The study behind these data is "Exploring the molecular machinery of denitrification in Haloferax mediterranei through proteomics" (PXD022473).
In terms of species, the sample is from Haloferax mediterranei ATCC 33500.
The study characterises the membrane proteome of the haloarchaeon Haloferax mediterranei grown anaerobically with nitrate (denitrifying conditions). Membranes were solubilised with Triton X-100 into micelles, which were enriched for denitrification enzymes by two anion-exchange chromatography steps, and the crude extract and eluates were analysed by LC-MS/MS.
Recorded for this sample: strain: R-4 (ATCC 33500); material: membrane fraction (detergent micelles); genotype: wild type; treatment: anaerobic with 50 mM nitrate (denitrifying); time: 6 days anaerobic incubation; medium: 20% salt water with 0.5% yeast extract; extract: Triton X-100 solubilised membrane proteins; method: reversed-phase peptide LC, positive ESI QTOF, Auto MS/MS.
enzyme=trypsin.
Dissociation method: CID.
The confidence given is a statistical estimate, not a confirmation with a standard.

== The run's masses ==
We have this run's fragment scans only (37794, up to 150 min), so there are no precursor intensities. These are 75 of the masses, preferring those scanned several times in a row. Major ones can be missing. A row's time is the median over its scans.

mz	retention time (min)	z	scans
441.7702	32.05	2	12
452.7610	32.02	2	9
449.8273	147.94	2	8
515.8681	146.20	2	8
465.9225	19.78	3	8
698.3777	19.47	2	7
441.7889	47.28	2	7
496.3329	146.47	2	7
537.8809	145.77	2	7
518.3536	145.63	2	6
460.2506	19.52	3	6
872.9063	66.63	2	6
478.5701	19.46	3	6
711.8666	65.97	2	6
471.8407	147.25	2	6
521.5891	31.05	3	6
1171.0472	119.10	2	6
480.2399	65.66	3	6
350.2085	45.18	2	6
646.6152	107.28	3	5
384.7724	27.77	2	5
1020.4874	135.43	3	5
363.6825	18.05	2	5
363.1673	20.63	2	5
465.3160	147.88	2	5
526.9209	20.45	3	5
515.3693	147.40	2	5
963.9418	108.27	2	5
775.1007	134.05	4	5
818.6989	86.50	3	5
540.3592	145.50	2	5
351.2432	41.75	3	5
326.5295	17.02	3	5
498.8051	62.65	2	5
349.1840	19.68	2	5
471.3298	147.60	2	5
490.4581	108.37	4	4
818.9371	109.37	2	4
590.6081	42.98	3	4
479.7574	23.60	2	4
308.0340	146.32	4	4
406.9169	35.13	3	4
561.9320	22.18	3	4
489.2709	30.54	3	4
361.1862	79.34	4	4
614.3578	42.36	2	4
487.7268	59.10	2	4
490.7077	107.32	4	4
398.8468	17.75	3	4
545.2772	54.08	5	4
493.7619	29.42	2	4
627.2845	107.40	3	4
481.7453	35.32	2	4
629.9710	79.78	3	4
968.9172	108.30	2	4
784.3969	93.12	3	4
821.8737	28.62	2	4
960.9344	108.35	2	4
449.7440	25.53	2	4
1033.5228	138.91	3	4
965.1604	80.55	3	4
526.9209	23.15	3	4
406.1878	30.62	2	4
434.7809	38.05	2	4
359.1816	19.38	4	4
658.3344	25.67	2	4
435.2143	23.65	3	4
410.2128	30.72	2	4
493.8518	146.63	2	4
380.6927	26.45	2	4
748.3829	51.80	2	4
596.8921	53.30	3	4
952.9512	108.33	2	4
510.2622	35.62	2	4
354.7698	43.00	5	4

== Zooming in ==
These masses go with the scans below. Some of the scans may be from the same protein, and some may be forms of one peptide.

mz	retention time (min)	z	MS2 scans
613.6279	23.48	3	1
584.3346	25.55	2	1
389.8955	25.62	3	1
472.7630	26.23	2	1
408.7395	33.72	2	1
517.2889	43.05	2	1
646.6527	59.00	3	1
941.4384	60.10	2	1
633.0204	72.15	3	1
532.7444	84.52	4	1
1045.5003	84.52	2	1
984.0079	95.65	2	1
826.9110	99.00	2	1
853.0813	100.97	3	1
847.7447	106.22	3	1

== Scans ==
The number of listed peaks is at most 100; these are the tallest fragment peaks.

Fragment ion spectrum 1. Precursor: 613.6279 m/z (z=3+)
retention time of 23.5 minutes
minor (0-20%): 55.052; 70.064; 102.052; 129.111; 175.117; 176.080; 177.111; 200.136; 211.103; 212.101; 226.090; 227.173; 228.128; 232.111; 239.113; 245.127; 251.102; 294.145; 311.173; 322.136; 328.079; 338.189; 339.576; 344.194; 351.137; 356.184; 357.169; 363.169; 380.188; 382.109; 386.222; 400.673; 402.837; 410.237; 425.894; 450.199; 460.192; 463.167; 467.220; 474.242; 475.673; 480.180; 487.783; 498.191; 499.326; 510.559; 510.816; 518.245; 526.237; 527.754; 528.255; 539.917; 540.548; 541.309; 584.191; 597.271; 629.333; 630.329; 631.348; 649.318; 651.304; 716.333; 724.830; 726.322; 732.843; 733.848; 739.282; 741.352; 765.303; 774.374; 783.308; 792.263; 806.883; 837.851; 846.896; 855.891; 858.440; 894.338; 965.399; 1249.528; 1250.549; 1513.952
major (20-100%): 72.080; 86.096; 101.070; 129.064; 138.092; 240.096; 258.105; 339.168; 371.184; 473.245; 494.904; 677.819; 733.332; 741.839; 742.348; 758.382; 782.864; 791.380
Leading candidate: EQVQGSSHEVEGVSPNR, confident
Annotated peaks: 70.064 is imm. P, 72.080 is imm. V, 101.070 is imm. Q, 175.117 is y1+, 212.101 is internal PN, 240.096 is b2-H2O+, 258.105 is b2+, 339.168 is b3-H2O+, 371.184 is y7-NH3++, 386.222 is y3+, 467.220 is b4-H2O+, 473.245 is y4+, 494.904 is y14+++, 597.271 is y11-NH3++, 629.333 is y6+, 649.318 is y12++, 677.819 is y13++, 716.333 is b7+, 732.843 is y14-H2O++, 733.332 is y14-NH3++, 741.352 is y7-NH3+, 741.839 is y14++, 758.382 is y7+, 782.864 is y15-NH3++, 791.380 is y15++, 846.896 is y16-NH3++, 965.399 is b9-NH3+, 1249.528 is b12-H2O+, 1250.549 is b12-NH3+

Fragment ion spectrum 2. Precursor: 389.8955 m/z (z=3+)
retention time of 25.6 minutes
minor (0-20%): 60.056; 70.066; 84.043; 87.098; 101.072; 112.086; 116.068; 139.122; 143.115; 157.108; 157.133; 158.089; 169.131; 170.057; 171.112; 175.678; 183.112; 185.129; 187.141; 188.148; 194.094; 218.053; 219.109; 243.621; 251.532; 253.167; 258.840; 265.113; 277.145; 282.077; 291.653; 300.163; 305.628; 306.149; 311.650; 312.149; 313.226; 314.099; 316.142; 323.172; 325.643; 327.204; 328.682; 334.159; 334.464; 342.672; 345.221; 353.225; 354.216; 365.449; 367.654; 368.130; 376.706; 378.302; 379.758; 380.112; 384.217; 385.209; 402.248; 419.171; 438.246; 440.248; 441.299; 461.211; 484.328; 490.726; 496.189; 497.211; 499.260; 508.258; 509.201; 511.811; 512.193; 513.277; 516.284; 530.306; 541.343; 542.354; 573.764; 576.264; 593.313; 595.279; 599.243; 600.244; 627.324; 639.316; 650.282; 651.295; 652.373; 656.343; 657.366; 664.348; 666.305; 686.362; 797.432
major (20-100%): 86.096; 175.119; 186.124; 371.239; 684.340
Leading candidate: IRDNQGIPVR, fairly confident
Annotated peaks: 70.066 is imm. P, 84.043 is imm. Q-NH3, 86.096 is imm. L/I, 87.098 is imm. L/I iso1, 112.086 is imm. R-NH3, 157.108 is y1-H2O+, 171.112 is internal GI, 175.119 is y1+, 186.124 is y3++, 253.167 is b2-NH3+, 300.163 is y8+++, 334.159 is b6-NH3++, 342.672 is b6++, 353.225 is y3-H2O+, 354.216 is y3-NH3+, 371.239 is y3+, 384.217 is precursor-NH3+++, 484.328 is y4+, 499.260 is b4+, 541.343 is y5+, 627.324 is b5+, 652.373 is y6-NH3+, 656.343 is a6+, 684.340 is b6+, 797.432 is b7+

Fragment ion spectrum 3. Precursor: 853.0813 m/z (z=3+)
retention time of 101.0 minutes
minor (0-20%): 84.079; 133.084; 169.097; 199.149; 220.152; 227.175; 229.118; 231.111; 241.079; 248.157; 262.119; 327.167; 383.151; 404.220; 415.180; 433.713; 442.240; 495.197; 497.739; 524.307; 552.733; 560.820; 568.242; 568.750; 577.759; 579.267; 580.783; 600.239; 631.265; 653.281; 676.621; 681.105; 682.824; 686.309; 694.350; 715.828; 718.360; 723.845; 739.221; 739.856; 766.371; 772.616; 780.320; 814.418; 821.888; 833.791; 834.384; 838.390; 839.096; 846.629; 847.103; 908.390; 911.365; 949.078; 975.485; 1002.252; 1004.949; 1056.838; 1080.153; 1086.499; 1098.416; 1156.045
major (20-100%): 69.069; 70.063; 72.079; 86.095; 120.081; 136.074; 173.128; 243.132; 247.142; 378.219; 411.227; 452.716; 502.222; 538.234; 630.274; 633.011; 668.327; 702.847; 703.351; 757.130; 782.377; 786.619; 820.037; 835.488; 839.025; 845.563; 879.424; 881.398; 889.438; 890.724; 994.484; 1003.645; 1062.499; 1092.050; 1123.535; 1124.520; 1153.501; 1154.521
Leading candidate: VFPM[+15.9949]HYNTFPAIEIDISDFER, fairly confident
Annotated peaks: 70.063 is imm. P, 72.079 is imm. V, 86.095 is imm. L/I, 120.081 is imm. F, 136.074 is imm. Y, 247.142 is b2+, 497.739 is y8++, 524.307 is internal PAIEI, 568.750 is b9-NH3++, 653.281 is y5+, 694.350 is y12-NH3++, 702.847 is y12++, 703.351 is y12++ iso1, 766.371 is y6+, 782.377 is b13++, 881.398 is y7+, 994.484 is y8+, 1123.535 is y9+, 1153.501 is b9+, 1156.045 is y19++

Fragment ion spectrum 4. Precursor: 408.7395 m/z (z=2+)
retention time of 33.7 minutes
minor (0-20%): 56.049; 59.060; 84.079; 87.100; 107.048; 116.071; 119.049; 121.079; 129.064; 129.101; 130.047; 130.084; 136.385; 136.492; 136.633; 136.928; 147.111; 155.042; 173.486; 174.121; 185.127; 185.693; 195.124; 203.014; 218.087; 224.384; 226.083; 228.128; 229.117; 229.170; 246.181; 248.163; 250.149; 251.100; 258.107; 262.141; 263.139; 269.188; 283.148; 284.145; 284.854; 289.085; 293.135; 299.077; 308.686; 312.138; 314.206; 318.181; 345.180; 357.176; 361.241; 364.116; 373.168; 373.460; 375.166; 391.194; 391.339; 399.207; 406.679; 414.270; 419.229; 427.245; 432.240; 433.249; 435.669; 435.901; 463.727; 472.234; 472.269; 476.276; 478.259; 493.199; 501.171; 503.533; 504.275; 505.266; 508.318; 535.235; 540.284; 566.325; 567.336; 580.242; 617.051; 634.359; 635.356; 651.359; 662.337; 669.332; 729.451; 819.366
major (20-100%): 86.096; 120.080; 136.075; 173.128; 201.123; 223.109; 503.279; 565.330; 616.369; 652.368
Leading candidate: SLIAGEVK, fairly confident
Annotated peaks: 84.079 is imm. K-NH3, 86.096 is imm. L/I, 87.100 is imm. L/I iso1, 129.101 is y1-H2O+, 130.084 is y1-NH3+, 147.111 is y1+, 173.128 is a2+, 201.123 is b2+, 246.181 is y2+, 258.107 is internal AGE, 308.686 is y6++, 314.206 is b3+, 357.176 is internal AGEV, 432.240 is y4+, 503.279 is y5+, 616.369 is y6+, 652.368 is b7-H2O+, 729.451 is y7+

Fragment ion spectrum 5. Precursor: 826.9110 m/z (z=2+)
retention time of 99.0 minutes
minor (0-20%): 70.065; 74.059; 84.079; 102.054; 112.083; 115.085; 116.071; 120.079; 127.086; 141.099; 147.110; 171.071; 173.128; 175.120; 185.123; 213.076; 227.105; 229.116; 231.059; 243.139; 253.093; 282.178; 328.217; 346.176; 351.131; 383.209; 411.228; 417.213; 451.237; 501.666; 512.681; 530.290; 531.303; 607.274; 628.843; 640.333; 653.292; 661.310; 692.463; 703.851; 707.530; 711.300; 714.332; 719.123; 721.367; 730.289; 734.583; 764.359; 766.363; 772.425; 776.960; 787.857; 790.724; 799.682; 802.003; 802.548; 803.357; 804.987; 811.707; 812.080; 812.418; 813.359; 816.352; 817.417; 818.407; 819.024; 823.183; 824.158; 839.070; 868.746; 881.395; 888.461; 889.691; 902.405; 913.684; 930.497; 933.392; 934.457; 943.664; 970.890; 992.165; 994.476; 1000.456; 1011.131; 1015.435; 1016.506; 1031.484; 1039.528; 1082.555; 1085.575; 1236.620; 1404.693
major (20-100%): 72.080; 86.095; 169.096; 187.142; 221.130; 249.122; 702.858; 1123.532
Compared with scan 3, this peptide measures about 904.41 Da lighter. The peaks in common include scan 3's y5+, y6+, y7+, y8+, y9+ and y12++.
Leading candidate: TFPAIEIDISDFER, confident
Annotated peaks: 70.065 is imm. P, 74.059 is a1+, 86.095 is imm. L/I, 102.054 is imm. E, 120.079 is imm. F, 175.120 is y1+, 221.130 is a2+, 249.122 is b2+, 346.176 is b3+, 417.213 is b4+, 451.237 is y3+, 530.290 is b5+, 653.292 is y5+, 702.858 is y12++, 766.363 is y6+, 772.425 is b7+, 818.407 is precursor-NH3++, 881.395 is y7+, 994.476 is y8+, 1123.532 is y9+, 1236.620 is y10+, 1404.693 is y12+

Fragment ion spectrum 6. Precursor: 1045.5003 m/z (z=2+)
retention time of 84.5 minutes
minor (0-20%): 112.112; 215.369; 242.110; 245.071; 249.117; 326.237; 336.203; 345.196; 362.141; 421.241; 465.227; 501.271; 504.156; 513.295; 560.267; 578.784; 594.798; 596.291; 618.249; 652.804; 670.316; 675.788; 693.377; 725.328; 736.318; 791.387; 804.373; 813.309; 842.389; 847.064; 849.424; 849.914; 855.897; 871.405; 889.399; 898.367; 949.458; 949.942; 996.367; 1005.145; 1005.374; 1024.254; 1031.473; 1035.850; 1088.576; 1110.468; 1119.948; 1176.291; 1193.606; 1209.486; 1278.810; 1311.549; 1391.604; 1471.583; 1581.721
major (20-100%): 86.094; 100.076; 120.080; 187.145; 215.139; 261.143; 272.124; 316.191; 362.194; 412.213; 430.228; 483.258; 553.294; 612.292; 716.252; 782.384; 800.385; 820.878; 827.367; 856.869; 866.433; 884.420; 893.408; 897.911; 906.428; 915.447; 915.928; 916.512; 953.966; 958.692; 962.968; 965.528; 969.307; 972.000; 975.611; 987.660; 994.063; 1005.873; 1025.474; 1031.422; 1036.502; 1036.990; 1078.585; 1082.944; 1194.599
Leading candidate: ATGSLAEVHVLDGDESFTLE, confident
Annotated peaks: 86.094 is imm. L/I, 120.080 is imm. F, 261.143 is y2+, 336.203 is internal VHV, 362.194 is y3+, 412.213 is b5-H2O+, 430.228 is b5+, 483.258 is b10++, 501.271 is b6+, 596.291 is y5+, 612.292 is b7-H2O+, 725.328 is y6+, 791.387 is b16++, 855.897 is b17-H2O++, 866.433 is b9+, 906.428 is b18-H2O++, 915.447 is b18++, 962.968 is b19-H2O++, 1036.502 is precursor-H2O++, 1036.990 is precursor-NH3++, 1078.585 is b11+, 1193.606 is b12+, 1581.721 is b16+

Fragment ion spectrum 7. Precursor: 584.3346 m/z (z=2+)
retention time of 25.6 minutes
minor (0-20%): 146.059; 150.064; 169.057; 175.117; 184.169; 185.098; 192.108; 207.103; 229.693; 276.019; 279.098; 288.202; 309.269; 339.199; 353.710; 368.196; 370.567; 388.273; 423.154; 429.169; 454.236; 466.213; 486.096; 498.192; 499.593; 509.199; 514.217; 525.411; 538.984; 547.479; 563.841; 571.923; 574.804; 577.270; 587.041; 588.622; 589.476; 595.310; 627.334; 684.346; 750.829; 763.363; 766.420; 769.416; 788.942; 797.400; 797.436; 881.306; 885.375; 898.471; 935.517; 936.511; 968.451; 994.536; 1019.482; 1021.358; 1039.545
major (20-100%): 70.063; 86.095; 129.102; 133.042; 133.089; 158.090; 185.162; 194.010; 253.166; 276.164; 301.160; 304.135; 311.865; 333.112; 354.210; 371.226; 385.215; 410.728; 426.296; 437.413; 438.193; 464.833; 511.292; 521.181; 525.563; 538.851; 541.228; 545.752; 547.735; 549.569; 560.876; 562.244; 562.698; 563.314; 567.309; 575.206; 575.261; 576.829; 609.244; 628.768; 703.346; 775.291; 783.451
Same neutral mass as scan 2, at another charge and at about the same time. Recurring here: that scan's b6+, b7+ and y1+.
Leading candidate: IRDNQGIPVR, confident
Annotated peaks: 70.063 is imm. P, 86.095 is imm. L/I, 158.090 is y1-NH3+, 175.117 is y1+, 253.166 is b2-NH3+, 354.210 is y3-NH3+, 368.196 is b3-NH3+, 385.215 is b3+, 684.346 is b6+, 766.420 is y7-NH3+, 783.451 is y7+, 797.436 is b7+, 898.471 is y8+

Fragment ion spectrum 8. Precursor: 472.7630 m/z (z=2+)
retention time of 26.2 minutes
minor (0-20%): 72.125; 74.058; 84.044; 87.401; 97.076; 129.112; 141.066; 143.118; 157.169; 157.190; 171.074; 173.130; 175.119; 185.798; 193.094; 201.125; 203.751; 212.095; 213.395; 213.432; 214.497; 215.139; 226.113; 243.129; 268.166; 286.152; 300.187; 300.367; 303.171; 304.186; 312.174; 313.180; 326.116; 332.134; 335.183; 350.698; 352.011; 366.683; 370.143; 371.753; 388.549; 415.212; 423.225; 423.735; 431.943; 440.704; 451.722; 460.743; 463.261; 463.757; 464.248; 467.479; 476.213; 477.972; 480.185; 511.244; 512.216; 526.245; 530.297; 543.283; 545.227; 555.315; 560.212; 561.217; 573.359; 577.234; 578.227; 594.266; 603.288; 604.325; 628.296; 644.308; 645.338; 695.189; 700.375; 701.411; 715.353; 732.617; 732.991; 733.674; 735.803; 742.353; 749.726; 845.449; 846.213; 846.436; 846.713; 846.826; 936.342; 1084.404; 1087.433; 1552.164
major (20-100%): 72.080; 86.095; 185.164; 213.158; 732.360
Leading candidate: VLSDNLQR, fairly confident
Annotated peaks: 72.080 is imm. V, 84.044 is imm. Q-NH3, 86.095 is imm. L/I, 129.112 is imm. R, 175.119 is y1+, 185.164 is a2+, 213.158 is b2+, 286.152 is y2-NH3+, 300.187 is b3+, 303.171 is y2+, 366.683 is y6++, 415.212 is b4+, 423.225 is y7++, 463.757 is precursor-H2O++, 464.248 is precursor-NH3++, 511.244 is b5-H2O+, 530.297 is y4+, 628.296 is y5-NH3+, 645.338 is y5+, 732.360 is y6+, 845.449 is y7+

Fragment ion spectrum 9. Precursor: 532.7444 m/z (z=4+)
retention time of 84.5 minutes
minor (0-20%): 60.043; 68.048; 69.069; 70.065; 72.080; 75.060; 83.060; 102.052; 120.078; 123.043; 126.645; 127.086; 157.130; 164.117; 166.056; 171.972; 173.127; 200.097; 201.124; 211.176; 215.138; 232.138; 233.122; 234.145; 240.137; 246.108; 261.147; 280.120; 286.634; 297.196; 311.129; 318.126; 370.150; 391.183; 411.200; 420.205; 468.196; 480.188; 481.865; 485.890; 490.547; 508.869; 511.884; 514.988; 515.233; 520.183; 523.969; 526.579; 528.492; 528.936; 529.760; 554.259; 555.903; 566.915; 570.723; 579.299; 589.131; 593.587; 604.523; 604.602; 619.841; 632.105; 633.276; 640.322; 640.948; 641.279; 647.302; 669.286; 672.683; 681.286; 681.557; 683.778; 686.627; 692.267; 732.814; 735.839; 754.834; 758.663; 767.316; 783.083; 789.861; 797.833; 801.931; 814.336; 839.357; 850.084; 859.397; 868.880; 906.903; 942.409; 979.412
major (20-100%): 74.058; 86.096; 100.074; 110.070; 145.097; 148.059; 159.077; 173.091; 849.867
Leading candidate: ATGSLAEVHVLDGDESFTLE + a potassium ion in place of a proton (+37.956 Da) (site open), tentative
Annotated peaks: 60.043 is imm. S, 72.080 is imm. V, 74.058 is imm. T, 86.096 is imm. L/I, 110.070 is imm. H, 120.078 is imm. F, 145.097 is a2+, 148.059 is y1+, 173.091 is b2+, 246.108 is internal TGS, 261.147 is y2+, 528.492 is precursor-NH3++++, 814.336 is y14++, 849.867 is y15++

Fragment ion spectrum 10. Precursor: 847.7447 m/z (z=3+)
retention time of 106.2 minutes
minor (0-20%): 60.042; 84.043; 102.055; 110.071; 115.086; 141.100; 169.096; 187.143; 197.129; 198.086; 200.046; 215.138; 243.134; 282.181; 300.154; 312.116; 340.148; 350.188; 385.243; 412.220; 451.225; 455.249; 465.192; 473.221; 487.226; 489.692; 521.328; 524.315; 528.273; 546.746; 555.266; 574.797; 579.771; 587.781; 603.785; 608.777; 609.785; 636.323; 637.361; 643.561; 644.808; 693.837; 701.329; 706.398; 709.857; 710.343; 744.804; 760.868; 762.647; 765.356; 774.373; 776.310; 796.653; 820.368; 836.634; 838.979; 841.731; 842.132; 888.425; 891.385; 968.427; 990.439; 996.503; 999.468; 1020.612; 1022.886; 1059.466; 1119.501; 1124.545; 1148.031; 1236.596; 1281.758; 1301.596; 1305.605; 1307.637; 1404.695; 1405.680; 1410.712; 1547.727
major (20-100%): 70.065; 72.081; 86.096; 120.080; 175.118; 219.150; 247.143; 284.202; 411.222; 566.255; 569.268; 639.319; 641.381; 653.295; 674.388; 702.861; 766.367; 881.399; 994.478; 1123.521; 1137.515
Relative to scan 3, this peptide measures about 16.01 Da lighter. Recurring here: that scan's b2+, y5+, y6+, y7+, y8+, y9+ and y12++. Moved by the same mass, divided by the ion's charge: that scan's b9+ to 1137.515, b13++ to 774.373, y19++ to 1148.031.
Leading candidate: VFPMHYNTFPAIEIDISDFER, confident
Annotated peaks: 70.065 is imm. P, 72.081 is imm. V, 84.043 is imm. E-H2O, 86.096 is imm. L/I, 102.055 is imm. E, 110.071 is imm. H, 120.080 is imm. F, 141.100 is internal PA-CO, 169.096 is internal PA, 175.118 is y1+, 215.138 is internal IE-CO, 219.150 is a2+, 243.134 is internal IE, 247.143 is b2+, 282.181 is internal PAI, 411.222 is internal PAIE, 451.225 is y3+, 566.255 is y4+, 569.268 is b9++, 608.777 is b10-H2O++, 653.295 is y5+, 693.837 is y12-H2O++, 701.329 is b12-NH3++, 702.861 is y12++, 709.857 is b12++, 765.356 is b13-H2O++, 766.367 is y6+, 774.373 is b13++, 841.731 is precursor-H2O+++, 881.399 is y7+, 888.425 is b15++, 990.439 is b8+, 994.478 is y8+, 1119.501 is b9-H2O+, 1123.521 is y9+, 1137.515 is b9+, 1148.031 is y19++, 1236.596 is y10+, 1305.605 is b11+, 1307.637 is y11+, 1404.695 is y12+, 1547.727 is b13+

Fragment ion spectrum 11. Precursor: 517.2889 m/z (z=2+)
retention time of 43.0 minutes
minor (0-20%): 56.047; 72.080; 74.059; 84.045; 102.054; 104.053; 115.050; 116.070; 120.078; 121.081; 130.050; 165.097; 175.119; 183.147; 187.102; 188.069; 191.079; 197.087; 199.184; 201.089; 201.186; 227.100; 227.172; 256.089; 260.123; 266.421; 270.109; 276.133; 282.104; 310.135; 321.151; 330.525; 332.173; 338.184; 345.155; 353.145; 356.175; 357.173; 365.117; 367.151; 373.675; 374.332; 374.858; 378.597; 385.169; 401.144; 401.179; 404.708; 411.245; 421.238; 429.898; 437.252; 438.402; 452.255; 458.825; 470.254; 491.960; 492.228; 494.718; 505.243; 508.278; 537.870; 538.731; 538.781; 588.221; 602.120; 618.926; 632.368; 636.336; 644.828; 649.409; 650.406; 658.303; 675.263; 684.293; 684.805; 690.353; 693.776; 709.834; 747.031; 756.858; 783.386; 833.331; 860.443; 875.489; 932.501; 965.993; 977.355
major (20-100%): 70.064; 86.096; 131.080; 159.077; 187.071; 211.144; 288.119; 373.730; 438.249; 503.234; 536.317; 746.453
Leading candidate: TGEPIVVYR, confident
Annotated peaks: 70.064 is imm. P, 72.080 is imm. V, 74.059 is a1+, 84.045 is imm. E-H2O, 86.096 is imm. L/I, 102.054 is imm. E, 131.080 is a2+, 159.077 is b2+, 175.119 is y1+, 183.147 is internal PI-CO, 187.071 is internal GE, 211.144 is internal PI, 260.123 is a3+, 270.109 is b3-H2O+, 288.119 is b3+, 321.151 is y2-NH3+, 338.184 is y2+, 373.730 is y6++, 385.169 is b4+, 437.252 is y3+, 438.249 is y7++, 508.278 is precursor-H2O++, 536.317 is y4+, 632.368 is y5-NH3+, 649.409 is y5+, 746.453 is y6+, 875.489 is y7+

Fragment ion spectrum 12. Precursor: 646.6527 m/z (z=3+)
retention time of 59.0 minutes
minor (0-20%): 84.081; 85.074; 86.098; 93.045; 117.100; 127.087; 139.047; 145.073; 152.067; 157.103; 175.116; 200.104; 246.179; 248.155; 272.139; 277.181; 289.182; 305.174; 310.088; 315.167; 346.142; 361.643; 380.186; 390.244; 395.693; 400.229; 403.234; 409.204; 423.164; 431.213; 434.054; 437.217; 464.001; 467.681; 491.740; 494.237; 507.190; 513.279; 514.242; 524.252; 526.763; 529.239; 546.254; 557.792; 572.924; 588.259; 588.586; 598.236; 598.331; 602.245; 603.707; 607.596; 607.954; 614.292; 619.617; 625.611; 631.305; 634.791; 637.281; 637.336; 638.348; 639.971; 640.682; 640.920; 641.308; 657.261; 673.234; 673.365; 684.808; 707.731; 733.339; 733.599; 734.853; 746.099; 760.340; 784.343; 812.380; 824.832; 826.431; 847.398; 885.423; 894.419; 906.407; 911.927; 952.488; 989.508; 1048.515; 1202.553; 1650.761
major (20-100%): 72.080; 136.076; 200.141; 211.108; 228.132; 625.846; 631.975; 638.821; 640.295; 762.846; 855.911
Leading candidate: VQSVGVFMGSEREELDR, fairly confident
Annotated peaks: 72.080 is imm. V, 86.098 is imm. L/I, 175.116 is y1+, 200.141 is a2+, 211.108 is b2-NH3+, 228.132 is b2+, 272.139 is y2-H2O+, 315.167 is b3+, 403.234 is y3+, 409.204 is y6++, 423.164 is internal FMGS, 684.808 is y11++, 762.846 is y13++, 812.380 is y14++, 847.398 is y15-NH3++, 855.911 is y15++

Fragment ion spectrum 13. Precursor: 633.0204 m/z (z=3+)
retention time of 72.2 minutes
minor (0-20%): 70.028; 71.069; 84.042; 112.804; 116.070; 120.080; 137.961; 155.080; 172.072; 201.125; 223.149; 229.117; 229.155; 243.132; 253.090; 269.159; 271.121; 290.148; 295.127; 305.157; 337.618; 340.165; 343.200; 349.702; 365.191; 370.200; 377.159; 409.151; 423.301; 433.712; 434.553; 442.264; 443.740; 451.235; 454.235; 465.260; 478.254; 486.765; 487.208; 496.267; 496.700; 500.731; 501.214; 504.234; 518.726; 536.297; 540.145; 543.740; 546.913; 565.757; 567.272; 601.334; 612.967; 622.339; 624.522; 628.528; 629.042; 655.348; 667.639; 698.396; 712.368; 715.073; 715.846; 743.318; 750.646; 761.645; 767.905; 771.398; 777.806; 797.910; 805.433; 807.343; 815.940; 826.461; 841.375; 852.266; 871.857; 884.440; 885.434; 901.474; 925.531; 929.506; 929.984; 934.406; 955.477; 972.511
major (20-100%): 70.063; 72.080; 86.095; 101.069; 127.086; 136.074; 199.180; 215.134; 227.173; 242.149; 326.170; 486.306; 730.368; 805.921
Leading candidate: LIETLQQVAK[+43.0058]EDPTIR, fairly confident
Annotated peaks: 70.063 is imm. P, 72.080 is imm. V, 86.095 is imm. L/I, 199.180 is a2+, 227.173 is b2+, 343.200 is internal TLQ, 451.235 is y7++, 478.254 is y8-NH3++, 486.306 is y4+, 486.765 is y8++, 536.297 is y9++, 601.334 is y5+, 655.348 is y11-H2O++, 698.396 is b6+, 712.368 is y6-H2O+, 730.368 is y6+, 805.433 is b14++, 826.461 is b7+, 884.440 is y7-NH3+, 901.474 is y7+, 925.531 is b8+, 955.477 is y8-NH3+, 972.511 is y8+

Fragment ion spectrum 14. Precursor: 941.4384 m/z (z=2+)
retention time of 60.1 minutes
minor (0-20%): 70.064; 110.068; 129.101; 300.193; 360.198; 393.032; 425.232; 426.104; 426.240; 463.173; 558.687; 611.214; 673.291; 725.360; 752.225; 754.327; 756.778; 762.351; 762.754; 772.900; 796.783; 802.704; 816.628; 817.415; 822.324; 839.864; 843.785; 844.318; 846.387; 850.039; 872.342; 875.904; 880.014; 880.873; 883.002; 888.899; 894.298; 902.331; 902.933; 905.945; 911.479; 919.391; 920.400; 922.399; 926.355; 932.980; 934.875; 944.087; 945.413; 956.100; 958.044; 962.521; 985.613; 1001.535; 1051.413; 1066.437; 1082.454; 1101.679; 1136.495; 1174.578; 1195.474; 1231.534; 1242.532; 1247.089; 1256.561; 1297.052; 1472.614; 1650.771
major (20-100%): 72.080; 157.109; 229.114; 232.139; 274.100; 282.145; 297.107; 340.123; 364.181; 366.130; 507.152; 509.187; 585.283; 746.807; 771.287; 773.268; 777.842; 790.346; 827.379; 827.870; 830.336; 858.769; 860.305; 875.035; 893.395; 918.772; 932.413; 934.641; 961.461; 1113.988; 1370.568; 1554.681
Leading candidate: IDVPSDYMGSASGEIQGR, confident
Annotated peaks: 70.064 is imm. P, 72.080 is imm. V, 157.109 is y1-H2O+, 229.114 is b2+, 232.139 is y2+, 274.100 is internal SGE, 300.193 is a3+, 360.198 is y3+, 366.130 is internal SDY, 425.232 is b4+, 777.842 is y15++, 790.346 is b7+, 817.415 is y8+, 827.379 is y16++, 875.904 is y17-H2O++, 932.413 is precursor-H2O++, 961.461 is y10+, 1136.495 is b11+, 1370.568 is y13+, 1554.681 is y15+

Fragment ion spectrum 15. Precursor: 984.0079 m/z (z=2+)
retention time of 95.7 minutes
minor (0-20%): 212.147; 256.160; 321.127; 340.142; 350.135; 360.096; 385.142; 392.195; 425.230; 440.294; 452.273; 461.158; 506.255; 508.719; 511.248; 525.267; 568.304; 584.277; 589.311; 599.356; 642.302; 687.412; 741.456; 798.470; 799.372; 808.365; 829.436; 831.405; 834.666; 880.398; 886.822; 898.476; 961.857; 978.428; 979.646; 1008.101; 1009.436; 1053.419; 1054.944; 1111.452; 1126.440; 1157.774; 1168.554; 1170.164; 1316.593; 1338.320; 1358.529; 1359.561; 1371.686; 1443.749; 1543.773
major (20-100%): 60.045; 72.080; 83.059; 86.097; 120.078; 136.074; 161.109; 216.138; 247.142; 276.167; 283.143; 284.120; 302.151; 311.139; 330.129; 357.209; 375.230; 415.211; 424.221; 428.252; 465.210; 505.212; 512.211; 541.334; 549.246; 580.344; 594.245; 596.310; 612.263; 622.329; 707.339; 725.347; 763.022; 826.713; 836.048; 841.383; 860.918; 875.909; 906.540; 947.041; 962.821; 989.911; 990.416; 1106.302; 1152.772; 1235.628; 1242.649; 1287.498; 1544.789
Leading candidate: FYITAEPLSQDIVDDIK, fairly confident
Annotated peaks: 60.045 is imm. S, 72.080 is imm. V, 86.097 is imm. L/I, 120.078 is imm. F, 136.074 is imm. Y, 283.143 is a2+, 311.139 is b2+, 330.129 is internal VDD, 357.209 is y3-H2O+, 424.221 is b3+, 525.267 is b4+, 589.311 is y5+, 596.310 is b5+, 707.339 is b6-H2O+, 725.347 is b6+, 1242.649 is y11+, 1371.686 is y12+, 1543.773 is y14+, 1544.789 is y14+ iso1

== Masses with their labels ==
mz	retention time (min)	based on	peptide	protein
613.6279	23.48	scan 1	EQVQGSSHEVEGVSPNR	tef2
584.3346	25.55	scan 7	IRDNQGIPVR	tef2
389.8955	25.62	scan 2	IRDNQGIPVR	tef2
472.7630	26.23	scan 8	VLSDNLQR	tef2
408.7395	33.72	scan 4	SLIAGEVK	tef2
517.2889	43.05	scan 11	TGEPIVVYR	tef2
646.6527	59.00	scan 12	VQSVGVFMGSEREELDR	tef2
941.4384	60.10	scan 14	IDVPSDYMGSASGEIQGR	tef2
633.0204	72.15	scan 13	LIETLQQVAK[+43.0058]EDPTIR	tef2
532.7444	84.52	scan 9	ATGSLAEVHVLDGDESFTLE plus a potassium ion in place of a proton (+37.956 Da), site not determined (only a guess)	UPF0173 metal-dependent hydrolase HFX_1354 (I3R4A5), if the peptide is right
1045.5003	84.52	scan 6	ATGSLAEVHVLDGDESFTLE	UPF0173 metal-dependent hydrolase HFX_1354 (I3R4A5)
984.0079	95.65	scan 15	FYITAEPLSQDIVDDIK	tef2
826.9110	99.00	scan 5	TFPAIEIDISDFER	UPF0173 metal-dependent hydrolase HFX_1354 (I3R4A5)
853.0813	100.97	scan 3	VFPM[+15.9949]HYNTFPAIEIDISDFER	UPF0173 metal-dependent hydrolase HFX_1354 (I3R4A5)
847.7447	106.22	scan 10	VFPMHYNTFPAIEIDISDFER	UPF0173 metal-dependent hydrolase HFX_1354 (I3R4A5)

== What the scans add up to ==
- Scans 1, 2, 4, 7, 8, 11, 12, 13, 14 and 15: 9 peptides of Elongation factor 2 (tef2, I3R1H0). These scans cover residues 334-350, 406-421, 448-483, 487-503, 612-619, 629-646 and 697-704 of its 727 residues.
- Scans 3, 5, 6 and 10: 3 peptides of UPF0173 metal-dependent hydrolase HFX_1354 (HFX_1354, I3R4A5). These scans cover residues 195-215 and 219-238 of its 238 residues. Scan 9 may belong here too.